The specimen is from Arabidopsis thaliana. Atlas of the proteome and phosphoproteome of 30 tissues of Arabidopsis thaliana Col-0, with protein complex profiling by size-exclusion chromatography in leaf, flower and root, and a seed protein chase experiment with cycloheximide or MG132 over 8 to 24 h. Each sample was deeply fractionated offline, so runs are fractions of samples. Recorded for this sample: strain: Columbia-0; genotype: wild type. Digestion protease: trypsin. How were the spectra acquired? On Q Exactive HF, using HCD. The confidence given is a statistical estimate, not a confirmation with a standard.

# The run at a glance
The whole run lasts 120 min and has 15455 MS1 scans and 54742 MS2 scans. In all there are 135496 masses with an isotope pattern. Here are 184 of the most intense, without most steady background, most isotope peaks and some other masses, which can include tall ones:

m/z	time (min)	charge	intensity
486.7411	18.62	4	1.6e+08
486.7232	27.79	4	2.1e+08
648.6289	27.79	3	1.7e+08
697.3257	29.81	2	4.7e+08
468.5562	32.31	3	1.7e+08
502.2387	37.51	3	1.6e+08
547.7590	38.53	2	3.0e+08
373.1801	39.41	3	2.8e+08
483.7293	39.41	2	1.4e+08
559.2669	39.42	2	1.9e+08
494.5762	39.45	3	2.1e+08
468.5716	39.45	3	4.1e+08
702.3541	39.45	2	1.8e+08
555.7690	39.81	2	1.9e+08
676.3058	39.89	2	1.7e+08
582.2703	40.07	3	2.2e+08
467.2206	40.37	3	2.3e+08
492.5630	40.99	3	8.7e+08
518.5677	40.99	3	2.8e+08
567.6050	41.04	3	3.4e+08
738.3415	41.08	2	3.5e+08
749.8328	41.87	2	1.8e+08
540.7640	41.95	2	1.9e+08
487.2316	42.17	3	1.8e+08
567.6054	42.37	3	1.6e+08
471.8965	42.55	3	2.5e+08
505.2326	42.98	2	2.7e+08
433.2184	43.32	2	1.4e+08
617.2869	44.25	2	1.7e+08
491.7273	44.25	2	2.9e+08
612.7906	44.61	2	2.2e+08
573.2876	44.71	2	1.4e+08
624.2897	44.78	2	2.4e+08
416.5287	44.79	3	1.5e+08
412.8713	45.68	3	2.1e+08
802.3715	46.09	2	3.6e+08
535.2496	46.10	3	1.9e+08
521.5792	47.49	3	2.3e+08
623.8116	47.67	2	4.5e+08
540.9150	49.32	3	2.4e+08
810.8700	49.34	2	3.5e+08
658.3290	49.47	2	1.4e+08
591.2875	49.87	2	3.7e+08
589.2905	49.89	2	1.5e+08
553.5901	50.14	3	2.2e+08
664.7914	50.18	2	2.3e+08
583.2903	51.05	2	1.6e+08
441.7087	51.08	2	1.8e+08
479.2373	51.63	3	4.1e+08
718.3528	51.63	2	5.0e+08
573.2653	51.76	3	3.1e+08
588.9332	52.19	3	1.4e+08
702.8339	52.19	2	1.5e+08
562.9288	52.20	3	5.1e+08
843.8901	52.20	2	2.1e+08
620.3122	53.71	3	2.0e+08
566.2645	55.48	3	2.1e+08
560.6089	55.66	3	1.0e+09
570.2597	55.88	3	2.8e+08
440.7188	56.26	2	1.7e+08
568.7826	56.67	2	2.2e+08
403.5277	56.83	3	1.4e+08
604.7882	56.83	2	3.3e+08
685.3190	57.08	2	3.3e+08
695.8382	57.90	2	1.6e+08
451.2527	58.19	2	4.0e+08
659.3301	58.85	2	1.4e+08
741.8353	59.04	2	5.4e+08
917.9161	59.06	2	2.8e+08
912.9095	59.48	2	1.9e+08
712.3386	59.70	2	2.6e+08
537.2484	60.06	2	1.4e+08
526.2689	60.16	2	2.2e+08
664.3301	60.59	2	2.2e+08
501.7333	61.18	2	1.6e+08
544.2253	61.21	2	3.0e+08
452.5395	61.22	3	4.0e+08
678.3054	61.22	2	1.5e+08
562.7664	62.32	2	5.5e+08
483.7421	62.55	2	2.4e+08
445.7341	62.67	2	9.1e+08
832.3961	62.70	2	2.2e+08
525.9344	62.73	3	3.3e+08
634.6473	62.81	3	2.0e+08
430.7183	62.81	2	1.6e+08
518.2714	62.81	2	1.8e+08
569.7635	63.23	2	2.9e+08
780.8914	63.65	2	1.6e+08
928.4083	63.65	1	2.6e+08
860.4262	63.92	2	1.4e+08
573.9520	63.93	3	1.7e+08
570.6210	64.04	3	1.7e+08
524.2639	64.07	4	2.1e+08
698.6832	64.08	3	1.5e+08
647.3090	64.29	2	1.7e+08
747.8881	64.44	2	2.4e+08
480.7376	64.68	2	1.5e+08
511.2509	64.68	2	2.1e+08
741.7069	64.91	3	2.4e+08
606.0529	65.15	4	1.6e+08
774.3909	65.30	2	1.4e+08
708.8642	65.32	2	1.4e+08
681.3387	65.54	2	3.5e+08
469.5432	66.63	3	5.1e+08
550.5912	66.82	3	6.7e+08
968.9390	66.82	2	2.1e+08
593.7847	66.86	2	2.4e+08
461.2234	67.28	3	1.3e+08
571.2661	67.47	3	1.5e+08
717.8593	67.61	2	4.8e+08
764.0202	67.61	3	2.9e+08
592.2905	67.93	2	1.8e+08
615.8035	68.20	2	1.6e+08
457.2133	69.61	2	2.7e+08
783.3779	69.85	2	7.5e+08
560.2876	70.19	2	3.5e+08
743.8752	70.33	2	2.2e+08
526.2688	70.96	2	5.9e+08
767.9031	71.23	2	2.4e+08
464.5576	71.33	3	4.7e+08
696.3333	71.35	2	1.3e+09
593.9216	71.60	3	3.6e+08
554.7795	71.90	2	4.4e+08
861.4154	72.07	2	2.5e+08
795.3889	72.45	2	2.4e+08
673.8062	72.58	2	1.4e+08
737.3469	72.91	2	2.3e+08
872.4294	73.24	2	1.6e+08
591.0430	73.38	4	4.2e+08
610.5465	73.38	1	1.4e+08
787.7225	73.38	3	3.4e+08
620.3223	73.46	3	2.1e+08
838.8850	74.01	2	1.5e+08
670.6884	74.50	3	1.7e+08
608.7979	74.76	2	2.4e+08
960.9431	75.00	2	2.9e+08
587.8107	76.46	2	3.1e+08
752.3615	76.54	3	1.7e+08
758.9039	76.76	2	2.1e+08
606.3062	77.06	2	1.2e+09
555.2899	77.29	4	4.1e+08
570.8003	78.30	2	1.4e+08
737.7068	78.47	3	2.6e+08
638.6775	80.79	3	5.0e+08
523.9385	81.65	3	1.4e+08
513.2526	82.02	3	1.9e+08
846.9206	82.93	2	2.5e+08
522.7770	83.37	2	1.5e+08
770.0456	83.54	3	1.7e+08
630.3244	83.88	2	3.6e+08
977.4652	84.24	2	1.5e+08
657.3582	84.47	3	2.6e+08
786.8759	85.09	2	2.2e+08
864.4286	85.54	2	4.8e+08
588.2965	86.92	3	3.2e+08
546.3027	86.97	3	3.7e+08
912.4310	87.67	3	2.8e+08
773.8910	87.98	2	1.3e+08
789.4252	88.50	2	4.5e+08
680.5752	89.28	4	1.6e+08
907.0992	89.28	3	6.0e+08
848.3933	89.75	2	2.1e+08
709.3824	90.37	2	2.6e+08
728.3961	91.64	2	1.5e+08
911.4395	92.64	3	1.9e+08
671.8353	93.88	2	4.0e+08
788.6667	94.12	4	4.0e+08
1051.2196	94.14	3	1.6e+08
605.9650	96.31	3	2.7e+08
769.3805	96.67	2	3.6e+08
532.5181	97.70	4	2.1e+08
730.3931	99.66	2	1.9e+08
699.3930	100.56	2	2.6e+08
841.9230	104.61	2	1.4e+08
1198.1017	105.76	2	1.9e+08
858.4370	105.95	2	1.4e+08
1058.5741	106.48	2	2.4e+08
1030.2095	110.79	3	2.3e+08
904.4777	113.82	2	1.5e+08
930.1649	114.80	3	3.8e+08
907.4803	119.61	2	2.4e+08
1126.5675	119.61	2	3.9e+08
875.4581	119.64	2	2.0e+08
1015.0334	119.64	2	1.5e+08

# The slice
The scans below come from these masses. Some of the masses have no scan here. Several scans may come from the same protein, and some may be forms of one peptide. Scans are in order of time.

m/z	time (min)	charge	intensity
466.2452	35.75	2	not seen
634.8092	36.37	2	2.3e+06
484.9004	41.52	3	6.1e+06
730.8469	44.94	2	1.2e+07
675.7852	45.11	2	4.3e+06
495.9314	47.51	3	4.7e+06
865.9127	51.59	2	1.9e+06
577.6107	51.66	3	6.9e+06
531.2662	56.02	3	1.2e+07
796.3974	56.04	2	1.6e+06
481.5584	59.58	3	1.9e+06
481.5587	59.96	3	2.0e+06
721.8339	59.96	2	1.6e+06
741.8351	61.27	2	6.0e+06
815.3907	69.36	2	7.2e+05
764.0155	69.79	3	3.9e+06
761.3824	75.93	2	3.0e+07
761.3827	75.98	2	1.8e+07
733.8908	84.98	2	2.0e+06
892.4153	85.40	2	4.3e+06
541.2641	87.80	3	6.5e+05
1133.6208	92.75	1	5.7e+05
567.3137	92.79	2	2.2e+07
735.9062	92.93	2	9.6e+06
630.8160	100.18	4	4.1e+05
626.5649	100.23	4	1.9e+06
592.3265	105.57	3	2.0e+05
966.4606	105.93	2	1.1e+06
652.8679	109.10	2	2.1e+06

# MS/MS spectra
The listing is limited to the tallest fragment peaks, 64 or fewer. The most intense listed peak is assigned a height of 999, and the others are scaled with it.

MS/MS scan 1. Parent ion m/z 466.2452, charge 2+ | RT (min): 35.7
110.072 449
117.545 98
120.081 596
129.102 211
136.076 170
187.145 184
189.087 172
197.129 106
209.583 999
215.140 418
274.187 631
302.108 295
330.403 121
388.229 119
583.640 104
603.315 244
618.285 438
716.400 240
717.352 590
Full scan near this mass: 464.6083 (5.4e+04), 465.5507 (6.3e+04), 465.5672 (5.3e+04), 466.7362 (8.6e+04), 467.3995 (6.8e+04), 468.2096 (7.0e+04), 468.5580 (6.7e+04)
Ranked matches:
* LTVDDAAAR (prob. 0.85)
From: Protein SRC2 homolog (SRC2, O04023)
Peak annotations: 187.145 is a2, 197.129 is b2-H2O, 215.140 is b2, 388.229 is y4, 618.285 is y6, 717.352 is y7

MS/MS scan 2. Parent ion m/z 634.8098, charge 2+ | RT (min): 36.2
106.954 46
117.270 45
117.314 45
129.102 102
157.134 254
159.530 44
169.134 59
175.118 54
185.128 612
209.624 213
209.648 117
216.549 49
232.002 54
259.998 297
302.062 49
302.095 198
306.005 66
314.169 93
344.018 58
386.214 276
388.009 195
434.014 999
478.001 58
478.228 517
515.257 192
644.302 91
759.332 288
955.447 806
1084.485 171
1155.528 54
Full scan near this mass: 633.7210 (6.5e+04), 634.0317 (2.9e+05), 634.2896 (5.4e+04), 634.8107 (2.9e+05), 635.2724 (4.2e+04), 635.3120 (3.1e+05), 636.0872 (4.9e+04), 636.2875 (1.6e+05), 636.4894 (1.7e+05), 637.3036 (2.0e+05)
Ranked matches:
* IAEPVDEEPNR (prob. 0.99)
From: DNA-binding bromodomain-containing protein (At3g57980, A0A1I9LTJ3)
Peak annotations: 157.134 is a2, 175.118 is y1, 185.128 is b2, 314.169 is b3, 386.214 is y3, 478.228 is y8++, 515.257 is y4, 644.302 is y5, 759.332 is y6, 955.447 is y8, 1084.485 is y9, 1155.528 is y10

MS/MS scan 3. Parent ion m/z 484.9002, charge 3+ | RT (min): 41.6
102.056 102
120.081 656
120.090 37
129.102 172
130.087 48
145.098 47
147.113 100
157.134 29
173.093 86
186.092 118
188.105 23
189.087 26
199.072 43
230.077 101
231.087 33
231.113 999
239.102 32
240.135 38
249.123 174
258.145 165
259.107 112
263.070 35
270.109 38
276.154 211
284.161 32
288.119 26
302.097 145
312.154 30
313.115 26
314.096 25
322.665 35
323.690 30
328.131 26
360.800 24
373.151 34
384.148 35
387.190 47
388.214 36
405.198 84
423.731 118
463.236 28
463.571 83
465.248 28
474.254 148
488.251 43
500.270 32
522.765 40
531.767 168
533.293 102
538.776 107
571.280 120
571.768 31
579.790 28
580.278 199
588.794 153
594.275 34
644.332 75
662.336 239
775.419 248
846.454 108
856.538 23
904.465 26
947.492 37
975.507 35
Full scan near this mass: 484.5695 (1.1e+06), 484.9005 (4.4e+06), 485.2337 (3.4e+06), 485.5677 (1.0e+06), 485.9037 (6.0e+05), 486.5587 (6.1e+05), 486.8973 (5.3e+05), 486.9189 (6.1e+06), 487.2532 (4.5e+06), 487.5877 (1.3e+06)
Ranked matches:
* EFNDTAIEKEEK (prob. 0.99)
From: Uncharacterized protein At3g27210 (Y-2, Q9LK32)
Peak annotations: 102.056 is a1, 120.081 is imm(F), 129.102 is y1-H2O, 130.087 is y1-NH3, 145.098 is TA-CO internal, 147.113 is y1, 173.093 is TA internal, 230.077 is ND internal, 249.123 is a2, 258.145 is y2-H2O, 259.107 is b2-H2O, 270.109 is DTA-H2O internal, 276.154 is y2, 288.119 is DTA internal, 322.665 is y5-H2O++, 373.151 is b3-H2O, 387.190 is y3-H2O, 388.214 is y6++, 405.198 is y3, 423.731 is y7++, 465.248 is y8-H2O++, 474.254 is y8++, 500.270 is IEKE internal, 522.765 is y9-H2O++, 531.767 is y9++, 533.293 is y4, 579.790 is y10-H2O++, 588.794 is y10++, 644.332 is y5-H2O, 662.336 is y5, 775.419 is y6, 846.454 is y7, 947.492 is y8

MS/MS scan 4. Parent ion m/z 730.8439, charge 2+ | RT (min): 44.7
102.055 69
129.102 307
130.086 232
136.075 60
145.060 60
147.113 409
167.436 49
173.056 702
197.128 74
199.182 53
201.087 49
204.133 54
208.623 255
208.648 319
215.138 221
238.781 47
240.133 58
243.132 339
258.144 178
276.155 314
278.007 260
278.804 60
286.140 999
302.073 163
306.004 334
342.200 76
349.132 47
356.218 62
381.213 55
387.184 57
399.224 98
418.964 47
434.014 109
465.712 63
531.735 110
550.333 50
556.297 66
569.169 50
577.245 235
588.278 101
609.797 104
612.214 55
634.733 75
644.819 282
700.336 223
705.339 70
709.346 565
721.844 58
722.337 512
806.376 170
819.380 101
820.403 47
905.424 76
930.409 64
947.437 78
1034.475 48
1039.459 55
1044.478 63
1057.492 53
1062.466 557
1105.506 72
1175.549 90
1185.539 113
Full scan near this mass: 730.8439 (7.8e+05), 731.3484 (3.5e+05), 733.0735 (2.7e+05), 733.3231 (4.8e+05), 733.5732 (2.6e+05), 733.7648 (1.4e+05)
Ranked matches:
* (carb)-ELLDQNKGDEEK (prob. 0.90)
From: Protein SRC2 homolog (SRC2, O04023)
Peak annotations: 102.055 is imm(E), 129.102 is y1-H2O, 130.086 is y1-NH3, 145.060 is a1, 147.113 is y1, 173.056 is b1, 258.144 is a2, 276.155 is y2, 286.140 is b2, 342.200 is LLD internal, 381.213 is b3-H2O, 387.184 is y3-H2O, 399.224 is b3, 465.712 is y8-NH3++, 531.735 is y9++, 577.245 is y5, 588.278 is y10++, 644.819 is y11++, 705.339 is y6, 721.844 is precursor-H2O++, 722.337 is precursor-NH3++, 819.380 is y7, 930.409 is y8-NH3, 947.437 is y8, 1039.459 is b9-NH3, 1062.466 is y9, 1175.549 is y10, 1185.539 is b10

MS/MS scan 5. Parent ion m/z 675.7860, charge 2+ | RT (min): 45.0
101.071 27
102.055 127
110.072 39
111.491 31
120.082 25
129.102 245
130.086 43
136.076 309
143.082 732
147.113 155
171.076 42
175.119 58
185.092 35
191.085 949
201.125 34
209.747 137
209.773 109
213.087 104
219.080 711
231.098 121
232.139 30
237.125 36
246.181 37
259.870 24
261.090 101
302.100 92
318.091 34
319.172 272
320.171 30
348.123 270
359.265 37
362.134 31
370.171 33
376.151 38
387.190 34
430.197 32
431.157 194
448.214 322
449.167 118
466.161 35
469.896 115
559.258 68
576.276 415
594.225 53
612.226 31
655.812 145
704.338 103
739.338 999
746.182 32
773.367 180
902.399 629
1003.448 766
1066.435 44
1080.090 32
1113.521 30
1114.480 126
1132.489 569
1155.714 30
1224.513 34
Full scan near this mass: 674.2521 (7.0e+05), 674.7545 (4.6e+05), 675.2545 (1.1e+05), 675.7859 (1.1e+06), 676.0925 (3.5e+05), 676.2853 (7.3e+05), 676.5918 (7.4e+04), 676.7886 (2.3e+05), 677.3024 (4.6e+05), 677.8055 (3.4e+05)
Ranked matches:
* SMETYYQESGR (prob. 0.99)
From: ATP-dependent DNA helicase Q-like 2 (RECQL2, Q9FT73)
Peak annotations: 101.071 is imm(Q), 102.055 is imm(E), 136.076 is imm(Y), 175.119 is y1, 191.085 is a2, 213.087 is ET-H2O internal, 219.080 is b2, 231.098 is ET internal, 232.139 is y2, 261.090 is ME internal, 319.172 is y3, 348.123 is b3, 370.171 is y6++, 430.197 is y4-H2O, 431.157 is b4-H2O, 448.214 is y4, 449.167 is b4, 576.276 is y5, 594.225 is b5-H2O, 612.226 is b5, 739.338 is y6, 902.399 is y7, 1003.448 is y8, 1114.480 is y9-H2O, 1132.489 is y9

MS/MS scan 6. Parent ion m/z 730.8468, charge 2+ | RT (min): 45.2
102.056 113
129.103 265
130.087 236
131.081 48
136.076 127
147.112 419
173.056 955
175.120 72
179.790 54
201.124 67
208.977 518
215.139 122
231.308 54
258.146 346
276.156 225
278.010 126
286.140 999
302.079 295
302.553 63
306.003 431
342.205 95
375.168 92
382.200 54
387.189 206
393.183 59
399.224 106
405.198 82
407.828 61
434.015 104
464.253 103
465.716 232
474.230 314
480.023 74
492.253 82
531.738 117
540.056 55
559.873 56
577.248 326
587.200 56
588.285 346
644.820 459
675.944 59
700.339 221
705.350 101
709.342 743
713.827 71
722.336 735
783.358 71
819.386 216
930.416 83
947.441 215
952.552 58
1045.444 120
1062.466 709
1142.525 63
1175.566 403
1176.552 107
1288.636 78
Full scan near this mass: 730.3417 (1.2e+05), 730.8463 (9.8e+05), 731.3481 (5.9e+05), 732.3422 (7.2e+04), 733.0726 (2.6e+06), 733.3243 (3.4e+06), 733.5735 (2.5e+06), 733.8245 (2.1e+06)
Same precursor as scan 4. Recurring here: scan 4's y6, y7, y8, y9, y9++, y10, y10++ and y11++.
Ranked matches:
* (carb)-ELLDQNKGDEEK (prob. 0.90)
From: Protein SRC2 homolog (SRC2, O04023)
Peak annotations: 102.056 is imm(E), 129.103 is y1-H2O, 130.087 is y1-NH3, 147.112 is y1, 173.056 is b1, 258.146 is a2, 276.156 is y2, 286.140 is b2, 342.205 is LLD internal, 387.189 is y3-H2O, 399.224 is b3, 405.198 is y3, 465.716 is y8-NH3++, 474.230 is y8++, 531.738 is y9++, 577.248 is y5, 588.285 is y10++, 644.820 is y11++, 705.350 is y6, 722.336 is precursor-NH3++, 819.386 is y7, 930.416 is y8-NH3, 947.441 is y8, 1045.444 is y9-NH3, 1062.466 is y9, 1175.566 is y10, 1288.636 is y11

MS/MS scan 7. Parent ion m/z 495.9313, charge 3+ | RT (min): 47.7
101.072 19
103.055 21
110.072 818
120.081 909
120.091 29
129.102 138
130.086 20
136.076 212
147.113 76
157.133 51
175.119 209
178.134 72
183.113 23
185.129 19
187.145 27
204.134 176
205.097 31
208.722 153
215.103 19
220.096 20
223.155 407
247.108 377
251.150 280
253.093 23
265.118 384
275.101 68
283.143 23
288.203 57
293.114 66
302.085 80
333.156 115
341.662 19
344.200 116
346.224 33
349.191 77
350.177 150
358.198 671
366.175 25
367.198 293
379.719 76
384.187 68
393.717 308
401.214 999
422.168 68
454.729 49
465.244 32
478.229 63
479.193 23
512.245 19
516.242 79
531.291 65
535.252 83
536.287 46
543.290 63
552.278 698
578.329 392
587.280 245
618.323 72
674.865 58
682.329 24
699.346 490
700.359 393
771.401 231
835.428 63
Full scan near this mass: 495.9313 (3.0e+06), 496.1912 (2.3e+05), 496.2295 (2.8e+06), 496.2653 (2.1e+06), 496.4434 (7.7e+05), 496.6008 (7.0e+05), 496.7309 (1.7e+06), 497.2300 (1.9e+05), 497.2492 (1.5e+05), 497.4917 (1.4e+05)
Ranked matches:
* HILVDHALADPER (prob. 0.99)
From: Phenylalanine ammonia-lyase 4 (PAL4, Q9SS45)
Peak annotations: 110.072 is imm(H), 157.133 is AL-CO internal, 175.119 is y1, 185.129 is AL internal, 215.103 is VD internal, 223.155 is a2, 251.150 is b2, 253.093 is DH internal, 346.224 is b3-H2O, 349.191 is b6-H2O++, 358.198 is b6++, 384.187 is y3-NH3, 393.717 is b7++, 401.214 is y3, 454.729 is y8++, 465.244 is LVDH internal, 512.245 is y9++, 516.242 is y4, 543.290 is b10++, 578.329 is b5, 587.280 is y5, 618.323 is y11++, 674.865 is y12++, 700.359 is y6, 771.401 is y7

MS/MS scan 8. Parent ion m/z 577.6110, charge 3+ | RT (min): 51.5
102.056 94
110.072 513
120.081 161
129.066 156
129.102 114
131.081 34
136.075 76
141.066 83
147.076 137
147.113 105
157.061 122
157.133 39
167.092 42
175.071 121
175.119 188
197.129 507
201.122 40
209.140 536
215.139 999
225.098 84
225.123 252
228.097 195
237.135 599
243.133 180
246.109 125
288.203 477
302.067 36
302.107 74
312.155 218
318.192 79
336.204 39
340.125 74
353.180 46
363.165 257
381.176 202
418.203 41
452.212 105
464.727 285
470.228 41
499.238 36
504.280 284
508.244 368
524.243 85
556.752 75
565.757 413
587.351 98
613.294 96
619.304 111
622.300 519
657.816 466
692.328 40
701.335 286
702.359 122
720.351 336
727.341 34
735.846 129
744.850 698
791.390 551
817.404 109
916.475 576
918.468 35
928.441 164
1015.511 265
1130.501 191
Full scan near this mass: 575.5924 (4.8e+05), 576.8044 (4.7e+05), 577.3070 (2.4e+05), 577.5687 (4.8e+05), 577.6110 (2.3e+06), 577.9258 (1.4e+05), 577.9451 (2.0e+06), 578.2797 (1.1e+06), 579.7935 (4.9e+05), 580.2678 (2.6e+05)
Ranked matches:
* ELSSAIDSHATDSELR (prob. 0.99)
From: Transcription factor TGA5 (TGA5, Q39163)
Peak annotations: 102.056 is a1, 110.072 is imm(H), 147.076 is SS-CO internal, 157.061 is SS-H2O internal, 175.071 is SS internal, 175.119 is y1, 201.122 is LS internal, 215.139 is a2, 225.098 is SH internal, 225.123 is b2-H2O, 228.097 is SSA-H2O internal, 243.133 is b2, 246.109 is SSA internal, 288.203 is y2, 312.155 is b3-H2O, 340.125 is DSH internal, 464.727 is y8++, 470.228 is b5-H2O, 499.238 is y9-H2O++, 504.280 is y4, 508.244 is y9++, 556.752 is y10-H2O++, 565.757 is y10++, 613.294 is y11-H2O++, 619.304 is y5, 622.300 is y11++, 657.816 is y12++, 692.328 is y13-H2O++, 701.335 is y13++, 720.351 is y6, 735.846 is y14-H2O++, 744.850 is y14++, 791.390 is y7, 928.441 is y8, 1130.501 is y10
Further peaks fit a co-eluting peptide: HVVDDGLELR/2 at m/z 576.81, with 237.135 is b2, 336.204 is b3, 587.351 is y5, 817.404 is y7, 916.475 is y8

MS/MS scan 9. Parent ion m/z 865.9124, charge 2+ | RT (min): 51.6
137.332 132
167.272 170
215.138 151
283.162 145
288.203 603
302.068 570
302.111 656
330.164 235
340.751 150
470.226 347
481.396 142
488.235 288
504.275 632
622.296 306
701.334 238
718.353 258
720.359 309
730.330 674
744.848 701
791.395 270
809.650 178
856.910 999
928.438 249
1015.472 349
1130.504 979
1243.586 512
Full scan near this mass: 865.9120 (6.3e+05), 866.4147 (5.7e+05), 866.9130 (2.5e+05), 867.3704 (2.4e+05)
Same neutral mass as scan 8, at another charge and at about the same time. The peaks in common include scan 8's y4, y6, y7, y8, y10, y11++, y13++ and y14++.
Ranked matches:
* ELSSAIDSHATDSELR (prob. 0.99)
From: Transcription factor TGA5 (TGA5, Q39163)
Peak annotations: 215.138 is a2, 288.203 is y2, 330.164 is b3, 470.226 is b5-H2O, 488.235 is b5, 504.275 is y4, 622.296 is y11++, 701.334 is y13++, 720.359 is y6, 744.848 is y14++, 791.395 is y7, 856.910 is precursor-H2O++, 928.438 is y8, 1015.472 is y9, 1130.504 is y10, 1243.586 is y11

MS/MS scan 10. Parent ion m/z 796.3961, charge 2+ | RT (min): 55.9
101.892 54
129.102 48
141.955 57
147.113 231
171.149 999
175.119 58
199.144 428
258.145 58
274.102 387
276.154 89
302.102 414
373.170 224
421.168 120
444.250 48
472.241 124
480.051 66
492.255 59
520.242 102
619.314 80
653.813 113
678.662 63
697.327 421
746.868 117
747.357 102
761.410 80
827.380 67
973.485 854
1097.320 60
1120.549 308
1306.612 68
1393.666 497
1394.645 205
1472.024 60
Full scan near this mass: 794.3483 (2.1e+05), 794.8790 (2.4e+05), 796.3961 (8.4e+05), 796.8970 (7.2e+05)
Ranked matches:
* VVSGEFPDEKDLEK (prob. 0.99)
From: Gamma-glutamyl peptidase 1 (GGP1, Q9M0A7)
Peak annotations: 129.102 is y1-H2O, 147.113 is y1, 171.149 is a2, 199.144 is b2, 258.145 is y2-H2O, 274.102 is SGE internal, 276.154 is y2, 373.170 is DEK internal, 472.241 is b5, 619.314 is b6, 653.813 is y11++, 697.327 is y12++, 746.868 is y13++, 761.410 is y6, 973.485 is y8, 1120.549 is y9, 1306.612 is y11, 1393.666 is y12

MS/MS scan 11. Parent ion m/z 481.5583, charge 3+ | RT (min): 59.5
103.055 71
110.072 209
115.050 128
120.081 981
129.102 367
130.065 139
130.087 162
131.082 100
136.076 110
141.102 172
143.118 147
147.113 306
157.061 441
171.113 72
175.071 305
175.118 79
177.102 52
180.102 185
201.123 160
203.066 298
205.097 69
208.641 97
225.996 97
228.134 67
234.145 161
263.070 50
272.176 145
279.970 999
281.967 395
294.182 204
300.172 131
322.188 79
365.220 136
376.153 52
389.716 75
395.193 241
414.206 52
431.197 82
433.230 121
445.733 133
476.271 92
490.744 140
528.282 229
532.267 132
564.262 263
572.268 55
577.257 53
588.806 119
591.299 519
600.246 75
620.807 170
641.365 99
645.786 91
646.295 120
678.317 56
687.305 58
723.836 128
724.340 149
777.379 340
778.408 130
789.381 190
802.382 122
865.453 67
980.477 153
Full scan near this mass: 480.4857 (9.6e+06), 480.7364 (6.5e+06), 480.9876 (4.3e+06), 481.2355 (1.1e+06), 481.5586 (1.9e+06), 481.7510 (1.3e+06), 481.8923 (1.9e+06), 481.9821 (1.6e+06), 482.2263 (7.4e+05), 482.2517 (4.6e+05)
Ranked matches:
* SDLM(ox)DSHIYAFK (prob. 0.99)
From: Translation initiation factor eIF2B subunit gamma (At5g19485, Q1G3F7)
Peak annotations: 110.072 is imm(H), 120.081 is imm(F), 129.102 is y1-H2O, 130.087 is y1-NH3, 136.076 is imm(Y), 147.113 is y1, 175.071 is a2, 203.066 is b2, 294.182 is y2, 365.220 is y3, 376.153 is DLM(ox) internal, 389.716 is y6++, 414.206 is y10+++, 433.230 is y7++, 490.744 is y8++, 528.282 is y4, 532.267 is y9-CH4SO++, 564.262 is y9++, 588.806 is y10-CH4SO++, 620.807 is y10++, 641.365 is y5, 678.317 is y11++, 865.453 is y7, 980.477 is y8

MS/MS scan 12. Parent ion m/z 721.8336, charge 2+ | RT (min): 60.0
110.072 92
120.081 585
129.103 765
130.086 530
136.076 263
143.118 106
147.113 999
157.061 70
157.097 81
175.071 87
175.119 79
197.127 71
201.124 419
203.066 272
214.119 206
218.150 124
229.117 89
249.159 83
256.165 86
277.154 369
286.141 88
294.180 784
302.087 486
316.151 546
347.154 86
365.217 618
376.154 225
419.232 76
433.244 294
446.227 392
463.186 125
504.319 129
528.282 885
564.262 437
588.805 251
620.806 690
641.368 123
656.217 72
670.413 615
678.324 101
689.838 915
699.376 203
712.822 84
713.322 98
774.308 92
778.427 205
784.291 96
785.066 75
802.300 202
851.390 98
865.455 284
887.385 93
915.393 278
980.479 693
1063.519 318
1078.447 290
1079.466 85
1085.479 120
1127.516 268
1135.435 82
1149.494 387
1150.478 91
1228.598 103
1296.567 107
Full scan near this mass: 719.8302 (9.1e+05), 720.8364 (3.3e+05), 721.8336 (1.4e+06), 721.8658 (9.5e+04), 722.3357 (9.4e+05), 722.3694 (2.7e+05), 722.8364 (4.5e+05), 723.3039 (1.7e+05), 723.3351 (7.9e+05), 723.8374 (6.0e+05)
The same neutral mass as scan 11, at another charge and at about the same time. The peaks in common include scan 11's y3, y4, y5, y7, y8, y9++, y10++ and y11++.
Ranked matches:
* SDLM(ox)DSHIYAFK (prob. 0.99)
From: Translation initiation factor eIF2B subunit gamma (At5g19485, Q1G3F7)
Peak annotations: 110.072 is imm(H), 120.081 is imm(F), 129.103 is y1-H2O, 130.086 is y1-NH3, 136.076 is imm(Y), 147.113 is y1, 175.071 is a2, 201.124 is DL-CO internal, 203.066 is b2, 229.117 is DL internal, 277.154 is y2-NH3, 294.180 is y2, 316.151 is b3, 365.217 is y3, 376.154 is DLM(ox) internal, 463.186 is b4, 528.282 is y4, 564.262 is y9++, 588.805 is y10-CH4SO++, 620.806 is y10++, 641.368 is y5, 678.324 is y11++, 689.838 is precursor-CH4SO++, 712.822 is precursor-H2O++, 713.322 is precursor-NH3++, 774.308 is a7, 778.427 is y6, 784.291 is b7-H2O, 802.300 is b7, 851.390 is b8-CH4SO, 865.455 is y7, 915.393 is b8, 980.479 is y8, 1063.519 is y9-CH4SO, 1078.447 is b9, 1127.516 is y9, 1149.494 is b10, 1296.567 is b11

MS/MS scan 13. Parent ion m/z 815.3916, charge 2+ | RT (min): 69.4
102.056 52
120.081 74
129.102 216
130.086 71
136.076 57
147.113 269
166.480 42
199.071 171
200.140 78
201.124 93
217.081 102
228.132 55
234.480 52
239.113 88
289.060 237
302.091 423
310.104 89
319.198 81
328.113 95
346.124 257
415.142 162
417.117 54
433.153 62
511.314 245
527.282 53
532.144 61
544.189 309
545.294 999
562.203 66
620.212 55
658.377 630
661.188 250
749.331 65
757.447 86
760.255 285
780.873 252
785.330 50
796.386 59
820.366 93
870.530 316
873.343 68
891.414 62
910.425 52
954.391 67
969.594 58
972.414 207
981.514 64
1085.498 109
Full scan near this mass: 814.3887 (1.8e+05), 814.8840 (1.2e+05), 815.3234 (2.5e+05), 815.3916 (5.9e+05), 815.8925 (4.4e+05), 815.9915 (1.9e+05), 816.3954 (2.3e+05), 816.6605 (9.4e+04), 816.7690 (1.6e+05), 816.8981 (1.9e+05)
Ranked matches:
* C(triox)HQDEVLVLPETAK (prob. 0.85)
From: Gamma-glutamyl peptidase 1 (GGP1, Q9M0A7)
Peak annotations: 102.056 is imm(E), 129.102 is y1-H2O, 130.086 is y1-NH3, 147.113 is y1, 200.140 is y2-H2O, 201.124 is y2-NH3, 289.060 is b2, 319.198 is y3, 417.117 is b3, 527.282 is y5-H2O, 532.144 is b4, 545.294 is y5, 658.377 is y6, 661.188 is b5, 757.447 is y7, 760.255 is b6, 870.530 is y8, 873.343 is b7, 954.391 is b8-H2O, 969.594 is y9, 972.414 is b8, 1085.498 is b9

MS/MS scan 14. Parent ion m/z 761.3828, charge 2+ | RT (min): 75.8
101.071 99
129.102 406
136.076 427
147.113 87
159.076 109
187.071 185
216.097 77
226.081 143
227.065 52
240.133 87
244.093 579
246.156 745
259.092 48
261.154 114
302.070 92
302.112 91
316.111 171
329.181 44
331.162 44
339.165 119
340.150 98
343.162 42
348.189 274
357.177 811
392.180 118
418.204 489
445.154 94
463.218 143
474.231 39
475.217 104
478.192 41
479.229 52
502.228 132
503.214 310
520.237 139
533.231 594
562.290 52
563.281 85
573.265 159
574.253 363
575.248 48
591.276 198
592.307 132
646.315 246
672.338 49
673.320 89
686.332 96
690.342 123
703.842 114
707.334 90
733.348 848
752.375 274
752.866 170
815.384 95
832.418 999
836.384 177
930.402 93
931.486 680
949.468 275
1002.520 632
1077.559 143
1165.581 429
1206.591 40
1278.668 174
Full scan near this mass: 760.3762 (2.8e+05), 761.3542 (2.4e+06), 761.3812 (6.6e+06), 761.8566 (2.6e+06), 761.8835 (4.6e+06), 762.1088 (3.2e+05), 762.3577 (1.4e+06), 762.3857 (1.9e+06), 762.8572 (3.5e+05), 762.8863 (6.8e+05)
Ranked matches:
* QDLYAVVSIN(deam)GDAR (prob. 0.99)
From: Protein SRC2 homolog (SRC2, O04023)
Peak annotations: 101.071 is a1, 136.076 is imm(Y), 159.076 is DA-CO internal, 187.071 is DA internal, 216.097 is a2, 226.081 is b2-H2O, 227.065 is b2-NH3, 244.093 is b2, 246.156 is y2, 329.181 is a3, 339.165 is b3-H2O, 340.150 is b3-NH3, 348.189 is LYA internal, 357.177 is b3, 392.180 is DLY internal, 418.204 is y4, 463.218 is DLYA internal, 502.228 is b4-H2O, 503.214 is b4-NH3, 520.237 is b4, 533.231 is y5, 563.281 is a5, 573.265 is b5-H2O, 574.253 is b5-NH3, 591.276 is b5, 646.315 is y6, 672.338 is b6-H2O, 673.320 is b6-NH3, 690.342 is b6, 733.348 is y7, 752.375 is precursor-H2O++, 752.866 is precursor-NH3++, 815.384 is y8-NH3, 832.418 is y8, 931.486 is y9, 1002.520 is y10, 1165.581 is y11, 1278.668 is y12

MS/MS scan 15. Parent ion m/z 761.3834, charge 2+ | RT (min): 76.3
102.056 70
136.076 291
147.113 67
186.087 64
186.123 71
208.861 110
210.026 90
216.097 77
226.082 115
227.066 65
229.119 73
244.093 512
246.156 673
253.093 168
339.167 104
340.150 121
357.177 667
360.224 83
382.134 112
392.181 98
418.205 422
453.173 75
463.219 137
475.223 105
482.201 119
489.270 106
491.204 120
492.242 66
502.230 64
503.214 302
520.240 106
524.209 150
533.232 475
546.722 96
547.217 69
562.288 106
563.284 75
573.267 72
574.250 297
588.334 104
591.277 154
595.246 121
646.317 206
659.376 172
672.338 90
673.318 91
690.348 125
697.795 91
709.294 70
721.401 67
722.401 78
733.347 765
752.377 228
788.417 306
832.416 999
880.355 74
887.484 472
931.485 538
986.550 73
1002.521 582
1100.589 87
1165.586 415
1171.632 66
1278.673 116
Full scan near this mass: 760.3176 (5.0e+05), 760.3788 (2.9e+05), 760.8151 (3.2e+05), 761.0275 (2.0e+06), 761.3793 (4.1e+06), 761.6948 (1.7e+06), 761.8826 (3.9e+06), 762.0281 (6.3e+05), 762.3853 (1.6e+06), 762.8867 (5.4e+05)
The same precursor as scan 14. Shared peaks include that scan's y5, y6, y7, y8, y9, y10, y11 and y12.
Ranked matches:
* QDLYAVVSIN(deam)GDAR (prob. 0.99)
From: Protein SRC2 homolog (SRC2, O04023)
Peak annotations: 136.076 is imm(Y), 216.097 is a2, 226.082 is b2-H2O, 227.066 is b2-NH3, 229.119 is DL internal, 244.093 is b2, 246.156 is y2, 339.167 is b3-H2O, 340.150 is b3-NH3, 357.177 is b3, 392.181 is DLY internal, 418.205 is y4, 463.219 is DLYA internal, 492.242 is a4, 502.230 is b4-H2O, 503.214 is b4-NH3, 520.240 is b4, 533.232 is y5, 563.284 is a5, 573.267 is b5-H2O, 574.250 is b5-NH3, 591.277 is b5, 646.317 is y6, 672.338 is b6-H2O, 673.318 is b6-NH3, 690.348 is b6, 733.347 is y7, 752.377 is precursor-H2O++, 832.416 is y8, 931.485 is y9, 1002.521 is y10, 1165.586 is y11, 1278.673 is y12

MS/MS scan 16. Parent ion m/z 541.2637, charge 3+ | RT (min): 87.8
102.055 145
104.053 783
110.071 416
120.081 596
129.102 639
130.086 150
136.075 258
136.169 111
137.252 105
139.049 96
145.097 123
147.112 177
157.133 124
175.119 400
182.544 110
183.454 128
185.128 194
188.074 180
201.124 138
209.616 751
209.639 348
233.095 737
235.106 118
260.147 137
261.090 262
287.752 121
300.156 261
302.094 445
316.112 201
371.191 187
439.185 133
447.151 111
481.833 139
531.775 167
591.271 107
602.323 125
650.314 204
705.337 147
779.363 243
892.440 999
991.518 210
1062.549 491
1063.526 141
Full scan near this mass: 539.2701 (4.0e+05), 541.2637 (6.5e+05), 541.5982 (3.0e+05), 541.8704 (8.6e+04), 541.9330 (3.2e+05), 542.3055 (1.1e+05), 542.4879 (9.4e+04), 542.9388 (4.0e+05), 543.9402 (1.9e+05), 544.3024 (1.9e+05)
Ranked matches:
* MEDAIAVLEDMKEK (prob. 0.99)
From: Pentatricopeptide repeat-containing protein At5g39710 (EMB2745, Q9FIX3)
Peak annotations: 102.055 is imm(E), 104.053 is imm(M), 129.102 is y1-H2O, 130.086 is y1-NH3, 147.112 is y1, 233.095 is a2, 261.090 is b2, 300.156 is DAI internal, 316.112 is EDA internal, 371.191 is DAIA internal, 447.151 is b4, 531.775 is y9++, 650.314 is y5, 779.363 is y6, 892.440 is y7, 991.518 is y8, 1062.549 is y9

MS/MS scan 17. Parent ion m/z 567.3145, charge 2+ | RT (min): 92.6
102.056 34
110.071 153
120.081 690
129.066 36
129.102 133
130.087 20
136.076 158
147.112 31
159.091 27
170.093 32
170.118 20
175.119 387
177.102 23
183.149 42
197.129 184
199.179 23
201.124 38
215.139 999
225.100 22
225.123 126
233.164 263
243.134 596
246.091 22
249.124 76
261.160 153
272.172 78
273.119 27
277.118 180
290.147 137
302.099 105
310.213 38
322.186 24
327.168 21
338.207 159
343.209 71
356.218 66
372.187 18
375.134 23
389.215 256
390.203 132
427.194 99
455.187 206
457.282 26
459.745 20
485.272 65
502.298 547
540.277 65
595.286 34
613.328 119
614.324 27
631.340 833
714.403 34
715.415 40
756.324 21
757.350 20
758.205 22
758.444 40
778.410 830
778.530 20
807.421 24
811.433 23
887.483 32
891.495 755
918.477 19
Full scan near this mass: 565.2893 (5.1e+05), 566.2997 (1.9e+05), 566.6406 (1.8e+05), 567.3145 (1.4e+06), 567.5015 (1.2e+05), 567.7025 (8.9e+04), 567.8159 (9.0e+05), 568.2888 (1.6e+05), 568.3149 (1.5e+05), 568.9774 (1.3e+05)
Ranked matches:
* EILFEIVDR (prob. 0.99)
From: Gamma-glutamyl peptidase 1 (GGP1, Q9M0A7) (or a close relative)
Peak annotations: 102.056 is a1, 120.081 is imm(F), 175.119 is y1, 215.139 is a2, 225.123 is b2-H2O, 233.164 is LF-CO internal, 243.134 is b2, 249.124 is FE-CO internal, 261.160 is LF internal, 273.119 is y2-NH3, 277.118 is FE internal, 290.147 is y2, 338.207 is b3-H2O, 356.218 is b3, 372.187 is y3-NH3, 389.215 is y3, 390.203 is LFE internal, 485.272 is b4-H2O, 502.298 is y4, 613.328 is y5-H2O, 614.324 is b5-H2O, 631.340 is y5, 778.410 is y6, 891.495 is y7

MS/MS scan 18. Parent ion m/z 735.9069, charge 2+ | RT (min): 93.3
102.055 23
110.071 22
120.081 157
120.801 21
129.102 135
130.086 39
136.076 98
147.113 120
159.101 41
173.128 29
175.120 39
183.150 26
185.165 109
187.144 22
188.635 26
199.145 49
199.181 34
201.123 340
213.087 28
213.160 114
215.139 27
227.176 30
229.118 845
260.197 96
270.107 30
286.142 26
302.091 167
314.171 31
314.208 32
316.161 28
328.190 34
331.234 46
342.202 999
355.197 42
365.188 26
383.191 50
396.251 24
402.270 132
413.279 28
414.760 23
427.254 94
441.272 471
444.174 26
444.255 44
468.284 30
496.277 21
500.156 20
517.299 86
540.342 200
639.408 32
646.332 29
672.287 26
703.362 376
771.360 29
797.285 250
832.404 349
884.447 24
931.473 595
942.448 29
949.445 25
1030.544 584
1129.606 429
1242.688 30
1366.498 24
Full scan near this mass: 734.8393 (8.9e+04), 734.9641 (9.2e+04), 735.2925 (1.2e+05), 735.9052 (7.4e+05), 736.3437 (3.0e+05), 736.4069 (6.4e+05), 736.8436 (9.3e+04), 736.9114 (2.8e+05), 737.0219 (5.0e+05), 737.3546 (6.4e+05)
Ranked matches:
* DLIVVVEGEDAALK (prob. 0.99)
From: Translation initiation factor eIF2B subunit gamma (At5g19485, Q1G3F7)
Peak annotations: 102.055 is imm(E), 129.102 is y1-H2O, 130.086 is y1-NH3, 147.113 is y1, 185.165 is IV-CO internal, 199.145 is VV internal, 199.181 is LI-CO internal, 201.123 is a2, 213.160 is IV internal, 227.176 is LI internal, 229.118 is b2, 260.197 is y2, 286.142 is VEG internal, 314.208 is a3, 331.234 is y3, 342.202 is b3, 402.270 is y4, 413.279 is a4, 427.254 is VVVE internal, 441.272 is b4, 517.299 is y5, 540.342 is b5, 639.408 is b6, 703.362 is y7, 832.404 is y8, 931.473 is y9, 1030.544 is y10, 1129.606 is y11, 1242.688 is y12

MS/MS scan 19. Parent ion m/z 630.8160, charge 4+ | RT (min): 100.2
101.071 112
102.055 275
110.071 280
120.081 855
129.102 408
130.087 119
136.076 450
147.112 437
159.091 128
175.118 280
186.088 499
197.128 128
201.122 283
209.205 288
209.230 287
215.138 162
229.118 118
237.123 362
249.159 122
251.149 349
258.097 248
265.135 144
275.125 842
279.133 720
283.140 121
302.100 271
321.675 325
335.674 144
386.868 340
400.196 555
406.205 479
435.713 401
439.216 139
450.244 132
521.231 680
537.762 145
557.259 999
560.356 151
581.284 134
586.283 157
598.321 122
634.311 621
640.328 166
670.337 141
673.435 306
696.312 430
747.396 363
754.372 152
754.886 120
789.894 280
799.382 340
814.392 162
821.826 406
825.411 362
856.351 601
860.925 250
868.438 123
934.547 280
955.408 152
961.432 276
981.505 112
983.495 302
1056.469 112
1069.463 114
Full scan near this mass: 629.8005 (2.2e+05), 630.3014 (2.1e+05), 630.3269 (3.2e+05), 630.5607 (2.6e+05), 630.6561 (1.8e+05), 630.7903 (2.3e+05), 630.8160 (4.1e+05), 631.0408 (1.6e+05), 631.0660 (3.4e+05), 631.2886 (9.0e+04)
Ranked matches:
* HHPGQIEAAAIM(ox)EHILDGSSYVK at M+1 (prob. 0.90)
From: Phenylalanine ammonia-lyase 4 (PAL4, Q9SS45) (or a close relative)
Peak annotations: 101.071 is imm(Q), 102.055 is imm(E), 110.071 is imm(H), 129.102 is y1-H2O, 130.087 is y1-NH3, 136.076 is imm(Y), 147.112 is y1, 275.125 is b2, 279.133 is b5++, 283.140 is PGQ internal, 335.674 is b6++, 400.196 is b7++, 435.713 is b8++, 557.259 is b5, 640.328 is y6, 670.337 is b6, 754.372 is y13++, 789.894 is y14++, 799.382 is b7, 825.411 is y15++, 860.925 is y16++, 868.438 is y8

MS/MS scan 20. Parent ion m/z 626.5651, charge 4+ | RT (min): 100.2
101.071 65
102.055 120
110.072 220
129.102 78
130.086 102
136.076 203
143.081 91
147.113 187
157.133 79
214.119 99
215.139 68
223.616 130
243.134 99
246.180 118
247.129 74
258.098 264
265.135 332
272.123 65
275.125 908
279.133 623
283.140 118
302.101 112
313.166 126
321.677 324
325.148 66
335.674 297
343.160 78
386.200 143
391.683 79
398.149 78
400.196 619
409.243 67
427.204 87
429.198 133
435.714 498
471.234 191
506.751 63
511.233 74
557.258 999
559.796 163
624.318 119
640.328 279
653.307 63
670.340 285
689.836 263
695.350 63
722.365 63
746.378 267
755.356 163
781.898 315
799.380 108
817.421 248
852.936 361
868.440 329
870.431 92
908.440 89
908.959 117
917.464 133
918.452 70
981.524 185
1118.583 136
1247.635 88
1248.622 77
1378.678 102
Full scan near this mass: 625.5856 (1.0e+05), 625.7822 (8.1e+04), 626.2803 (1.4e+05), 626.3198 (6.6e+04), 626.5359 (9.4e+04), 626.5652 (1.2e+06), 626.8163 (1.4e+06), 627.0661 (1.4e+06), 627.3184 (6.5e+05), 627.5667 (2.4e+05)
Ranked matches:
* HHPGQIEAAAIMEHILDGSSYVK (prob. 0.99)
From: Phenylalanine ammonia-lyase 4 (PAL4, Q9SS45) (or a close relative)
Peak annotations: 101.071 is imm(Q), 102.055 is imm(E), 110.072 is imm(H), 129.102 is y1-H2O, 130.086 is y1-NH3, 136.076 is imm(Y), 143.081 is AA internal, 147.113 is y1, 214.119 is AAA internal, 215.139 is IE-CO internal, 243.134 is IE internal, 246.180 is y2, 247.129 is a2, 272.123 is EAA internal, 275.125 is b2, 279.133 is b5++, 283.140 is PGQ internal, 335.674 is b6++, 343.160 is EAAA internal, 391.683 is b7-NH3++, 398.149 is MEH internal, 400.196 is b7++, 409.243 is y3, 427.204 is b8-NH3++, 429.198 is b4, 435.714 is b8++, 471.234 is b9++, 506.751 is b10++, 511.233 is IMEH internal, 557.258 is b5, 559.796 is y10++, 624.318 is y11++, 640.328 is y6, 670.340 is b6, 689.836 is y12++, 746.378 is y13++, 755.356 is y7, 781.898 is y14++, 799.380 is b7, 817.421 is y15++, 852.936 is y16++, 868.440 is y8, 917.464 is y17++, 981.524 is y9, 1118.583 is y10, 1247.635 is y11, 1378.678 is y12

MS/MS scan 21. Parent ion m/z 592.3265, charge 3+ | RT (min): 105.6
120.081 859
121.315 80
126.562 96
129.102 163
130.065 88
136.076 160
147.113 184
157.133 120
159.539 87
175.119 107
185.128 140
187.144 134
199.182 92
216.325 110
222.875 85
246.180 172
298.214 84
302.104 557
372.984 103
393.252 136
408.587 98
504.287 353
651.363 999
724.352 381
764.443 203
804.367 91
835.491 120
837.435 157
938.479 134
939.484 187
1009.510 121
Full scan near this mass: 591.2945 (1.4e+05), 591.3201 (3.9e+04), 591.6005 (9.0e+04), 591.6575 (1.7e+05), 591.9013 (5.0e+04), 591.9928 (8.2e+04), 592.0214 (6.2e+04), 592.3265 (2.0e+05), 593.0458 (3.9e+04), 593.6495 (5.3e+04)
Ranked matches:
* RYALFLATLDSEFVK at M+2 (prob. 0.99)
From: Gamma-glutamyl peptidase 1 (GGP1, Q9M0A7)
Peak annotations: 120.081 is imm(F), 129.102 is y1-H2O, 136.076 is imm(Y), 147.113 is y1, 157.133 is AL-CO internal, 185.128 is AL internal, 246.180 is y2, 393.252 is y3, 504.287 is b4, 651.363 is b5, 724.352 is y6, 764.443 is b6, 835.491 is b7, 837.435 is y7, 938.479 is y8, 939.484 is y8 iso1, 1009.510 is y9

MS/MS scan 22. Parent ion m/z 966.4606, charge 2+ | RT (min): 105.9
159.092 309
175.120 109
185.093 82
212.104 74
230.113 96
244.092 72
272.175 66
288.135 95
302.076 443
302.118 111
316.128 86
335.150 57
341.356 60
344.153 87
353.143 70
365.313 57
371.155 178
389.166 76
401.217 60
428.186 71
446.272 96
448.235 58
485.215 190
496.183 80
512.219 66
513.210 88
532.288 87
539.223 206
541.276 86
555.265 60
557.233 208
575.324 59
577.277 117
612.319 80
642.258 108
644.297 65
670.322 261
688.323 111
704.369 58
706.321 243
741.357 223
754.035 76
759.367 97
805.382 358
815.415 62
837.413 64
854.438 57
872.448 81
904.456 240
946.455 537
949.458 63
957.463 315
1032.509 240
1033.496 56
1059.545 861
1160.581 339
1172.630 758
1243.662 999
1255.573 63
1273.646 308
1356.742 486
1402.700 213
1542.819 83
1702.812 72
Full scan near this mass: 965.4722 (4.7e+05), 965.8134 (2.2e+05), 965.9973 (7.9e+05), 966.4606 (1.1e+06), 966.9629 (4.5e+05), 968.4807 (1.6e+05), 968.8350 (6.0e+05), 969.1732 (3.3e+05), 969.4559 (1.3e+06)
Ranked matches:
* QTNWELQQVVEELC(cam)R (prob. 0.90)
From: RINT1-like protein MAG2L (MAG2L, Q8GXP1)
Peak annotations: 159.092 is imm(W), 175.120 is y1, 212.104 is b2-H2O, 230.113 is b2, 335.150 is y2, 344.153 is b3, 448.235 is y3, 512.219 is b4-H2O, 513.210 is b4-NH3, 577.277 is y4, 642.258 is b5-NH3, 706.321 is y5, 805.382 is y6, 904.456 is y7, 957.463 is precursor-H2O++, 1032.509 is y8, 1160.581 is y9, 1273.646 is y10, 1402.700 is y11, 1702.812 is y13

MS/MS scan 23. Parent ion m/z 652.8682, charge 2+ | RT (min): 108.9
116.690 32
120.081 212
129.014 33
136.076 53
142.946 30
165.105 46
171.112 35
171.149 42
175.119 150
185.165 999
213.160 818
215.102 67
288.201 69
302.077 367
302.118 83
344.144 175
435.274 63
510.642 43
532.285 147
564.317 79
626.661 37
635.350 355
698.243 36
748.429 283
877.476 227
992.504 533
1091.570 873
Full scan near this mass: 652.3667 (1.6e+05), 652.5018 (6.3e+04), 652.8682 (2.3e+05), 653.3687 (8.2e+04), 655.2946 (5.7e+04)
Ranked matches:
* LVVDEIAEFIR at M+1 (prob. 0.99)
From: ATP-dependent DNA helicase Q-like 2 (RECQL2, Q9FT73)
Peak annotations: 120.081 is imm(F), 175.119 is y1, 185.165 is a2, 213.160 is b2, 215.102 is VD internal, 288.201 is y2, 344.144 is VDE internal, 435.274 is y3, 564.317 is y4, 635.350 is y5, 748.429 is y6, 877.476 is y7, 992.504 is y8, 1091.570 is y9

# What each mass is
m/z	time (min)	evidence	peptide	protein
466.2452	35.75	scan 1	LTVDDAAAR	SRC2
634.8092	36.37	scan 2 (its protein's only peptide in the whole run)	IAEPVDEEPNR	DNA-binding bromodomain-containing protein (A0A1I9LTJ3) (rests on one peptide)
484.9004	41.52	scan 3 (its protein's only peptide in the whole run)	EFNDTAIEKEEK	Y-2 (rests on one peptide)
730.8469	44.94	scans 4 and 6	(carb)-ELLDQNKGDEEK	SRC2
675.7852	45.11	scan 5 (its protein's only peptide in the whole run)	SMETYYQESGR	RECQL2 (rests on one peptide)
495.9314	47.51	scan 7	HILVDHALADPER	PAL4
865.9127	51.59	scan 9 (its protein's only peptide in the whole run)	ELSSAIDSHATDSELR	TGA5 (rests on one peptide)
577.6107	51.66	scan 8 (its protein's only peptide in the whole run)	ELSSAIDSHATDSELR	TGA5 (rests on one peptide)
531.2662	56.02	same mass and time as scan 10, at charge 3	VVSGEFPDEKDLEK	GGP1
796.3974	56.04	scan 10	VVSGEFPDEKDLEK	GGP1
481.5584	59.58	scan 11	SDLM(ox)DSHIYAFK	Translation initiation factor eIF2B subunit gamma (Q1G3F7)
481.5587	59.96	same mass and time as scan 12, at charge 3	SDLM(ox)DSHIYAFK	Translation initiation factor eIF2B subunit gamma (Q1G3F7)
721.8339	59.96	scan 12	SDLM(ox)DSHIYAFK	Translation initiation factor eIF2B subunit gamma (Q1G3F7)
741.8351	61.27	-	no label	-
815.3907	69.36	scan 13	C(triox)HQDEVLVLPETAK	GGP1
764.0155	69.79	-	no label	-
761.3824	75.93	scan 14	QDLYAVVSIN(deam)GDAR	SRC2
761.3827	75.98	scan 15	QDLYAVVSIN(deam)GDAR	SRC2
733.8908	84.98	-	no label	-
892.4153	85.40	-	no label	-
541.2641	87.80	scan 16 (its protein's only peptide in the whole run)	MEDAIAVLEDMKEK	EMB2745 (rests on one peptide)
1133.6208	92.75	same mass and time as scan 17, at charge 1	EILFEIVDR	GGP1 (or a close relative)
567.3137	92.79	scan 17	EILFEIVDR	GGP1 (or a close relative)
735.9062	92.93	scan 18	DLIVVVEGEDAALK	Translation initiation factor eIF2B subunit gamma (Q1G3F7)
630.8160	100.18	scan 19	HHPGQIEAAAIM(ox)EHILDGSSYVK at M+1	PAL4 (or a close relative)
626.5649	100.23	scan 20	HHPGQIEAAAIMEHILDGSSYVK	PAL4 (or a close relative)
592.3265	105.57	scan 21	RYALFLATLDSEFVK at M+2	GGP1
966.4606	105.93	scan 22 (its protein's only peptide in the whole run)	QTNWELQQVVEELC(cam)R	MAG2L (rests on one peptide)
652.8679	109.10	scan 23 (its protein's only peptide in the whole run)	LVVDEIAEFIR at M+1	RECQL2 (rests on one peptide)

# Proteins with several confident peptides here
- Scans 1, 4, 6, 14 and 15: 3 peptides of Protein SRC2 homolog (SRC2, O04023). These scans cover residues 25-38, 61-69 and 100-111 of its 324 residues.
- Scans 5 and 23: 2 peptides of ATP-dependent DNA helicase Q-like 2 (RECQL2, Q9FT73). These scans cover residues 297-307 and 393-403 of its 705 residues.
- Scans 7, 19 and 20: 2 peptides of Phenylalanine ammonia-lyase 4 (PAL4, Q9SS45). These scans cover residues 301-323 and 586-598 of its 707 residues. 1 of the peptides could also come from a close relative.
- Scans 10, 13, 17 and 21: 4 peptides of Gamma-glutamyl peptidase 1 (GGP1, Q9M0A7). These scans cover residues 6-20, 46-59, 154-167 and 198-206 of its 250 residues. 1 of the peptides could also come from a close relative.
- Scans 11, 12 and 18: 2 peptides of Translation initiation factor eIF2B subunit gamma (At5g19485, Q1G3F7). These scans cover residues 51-64 and 205-216 of its 456 residues.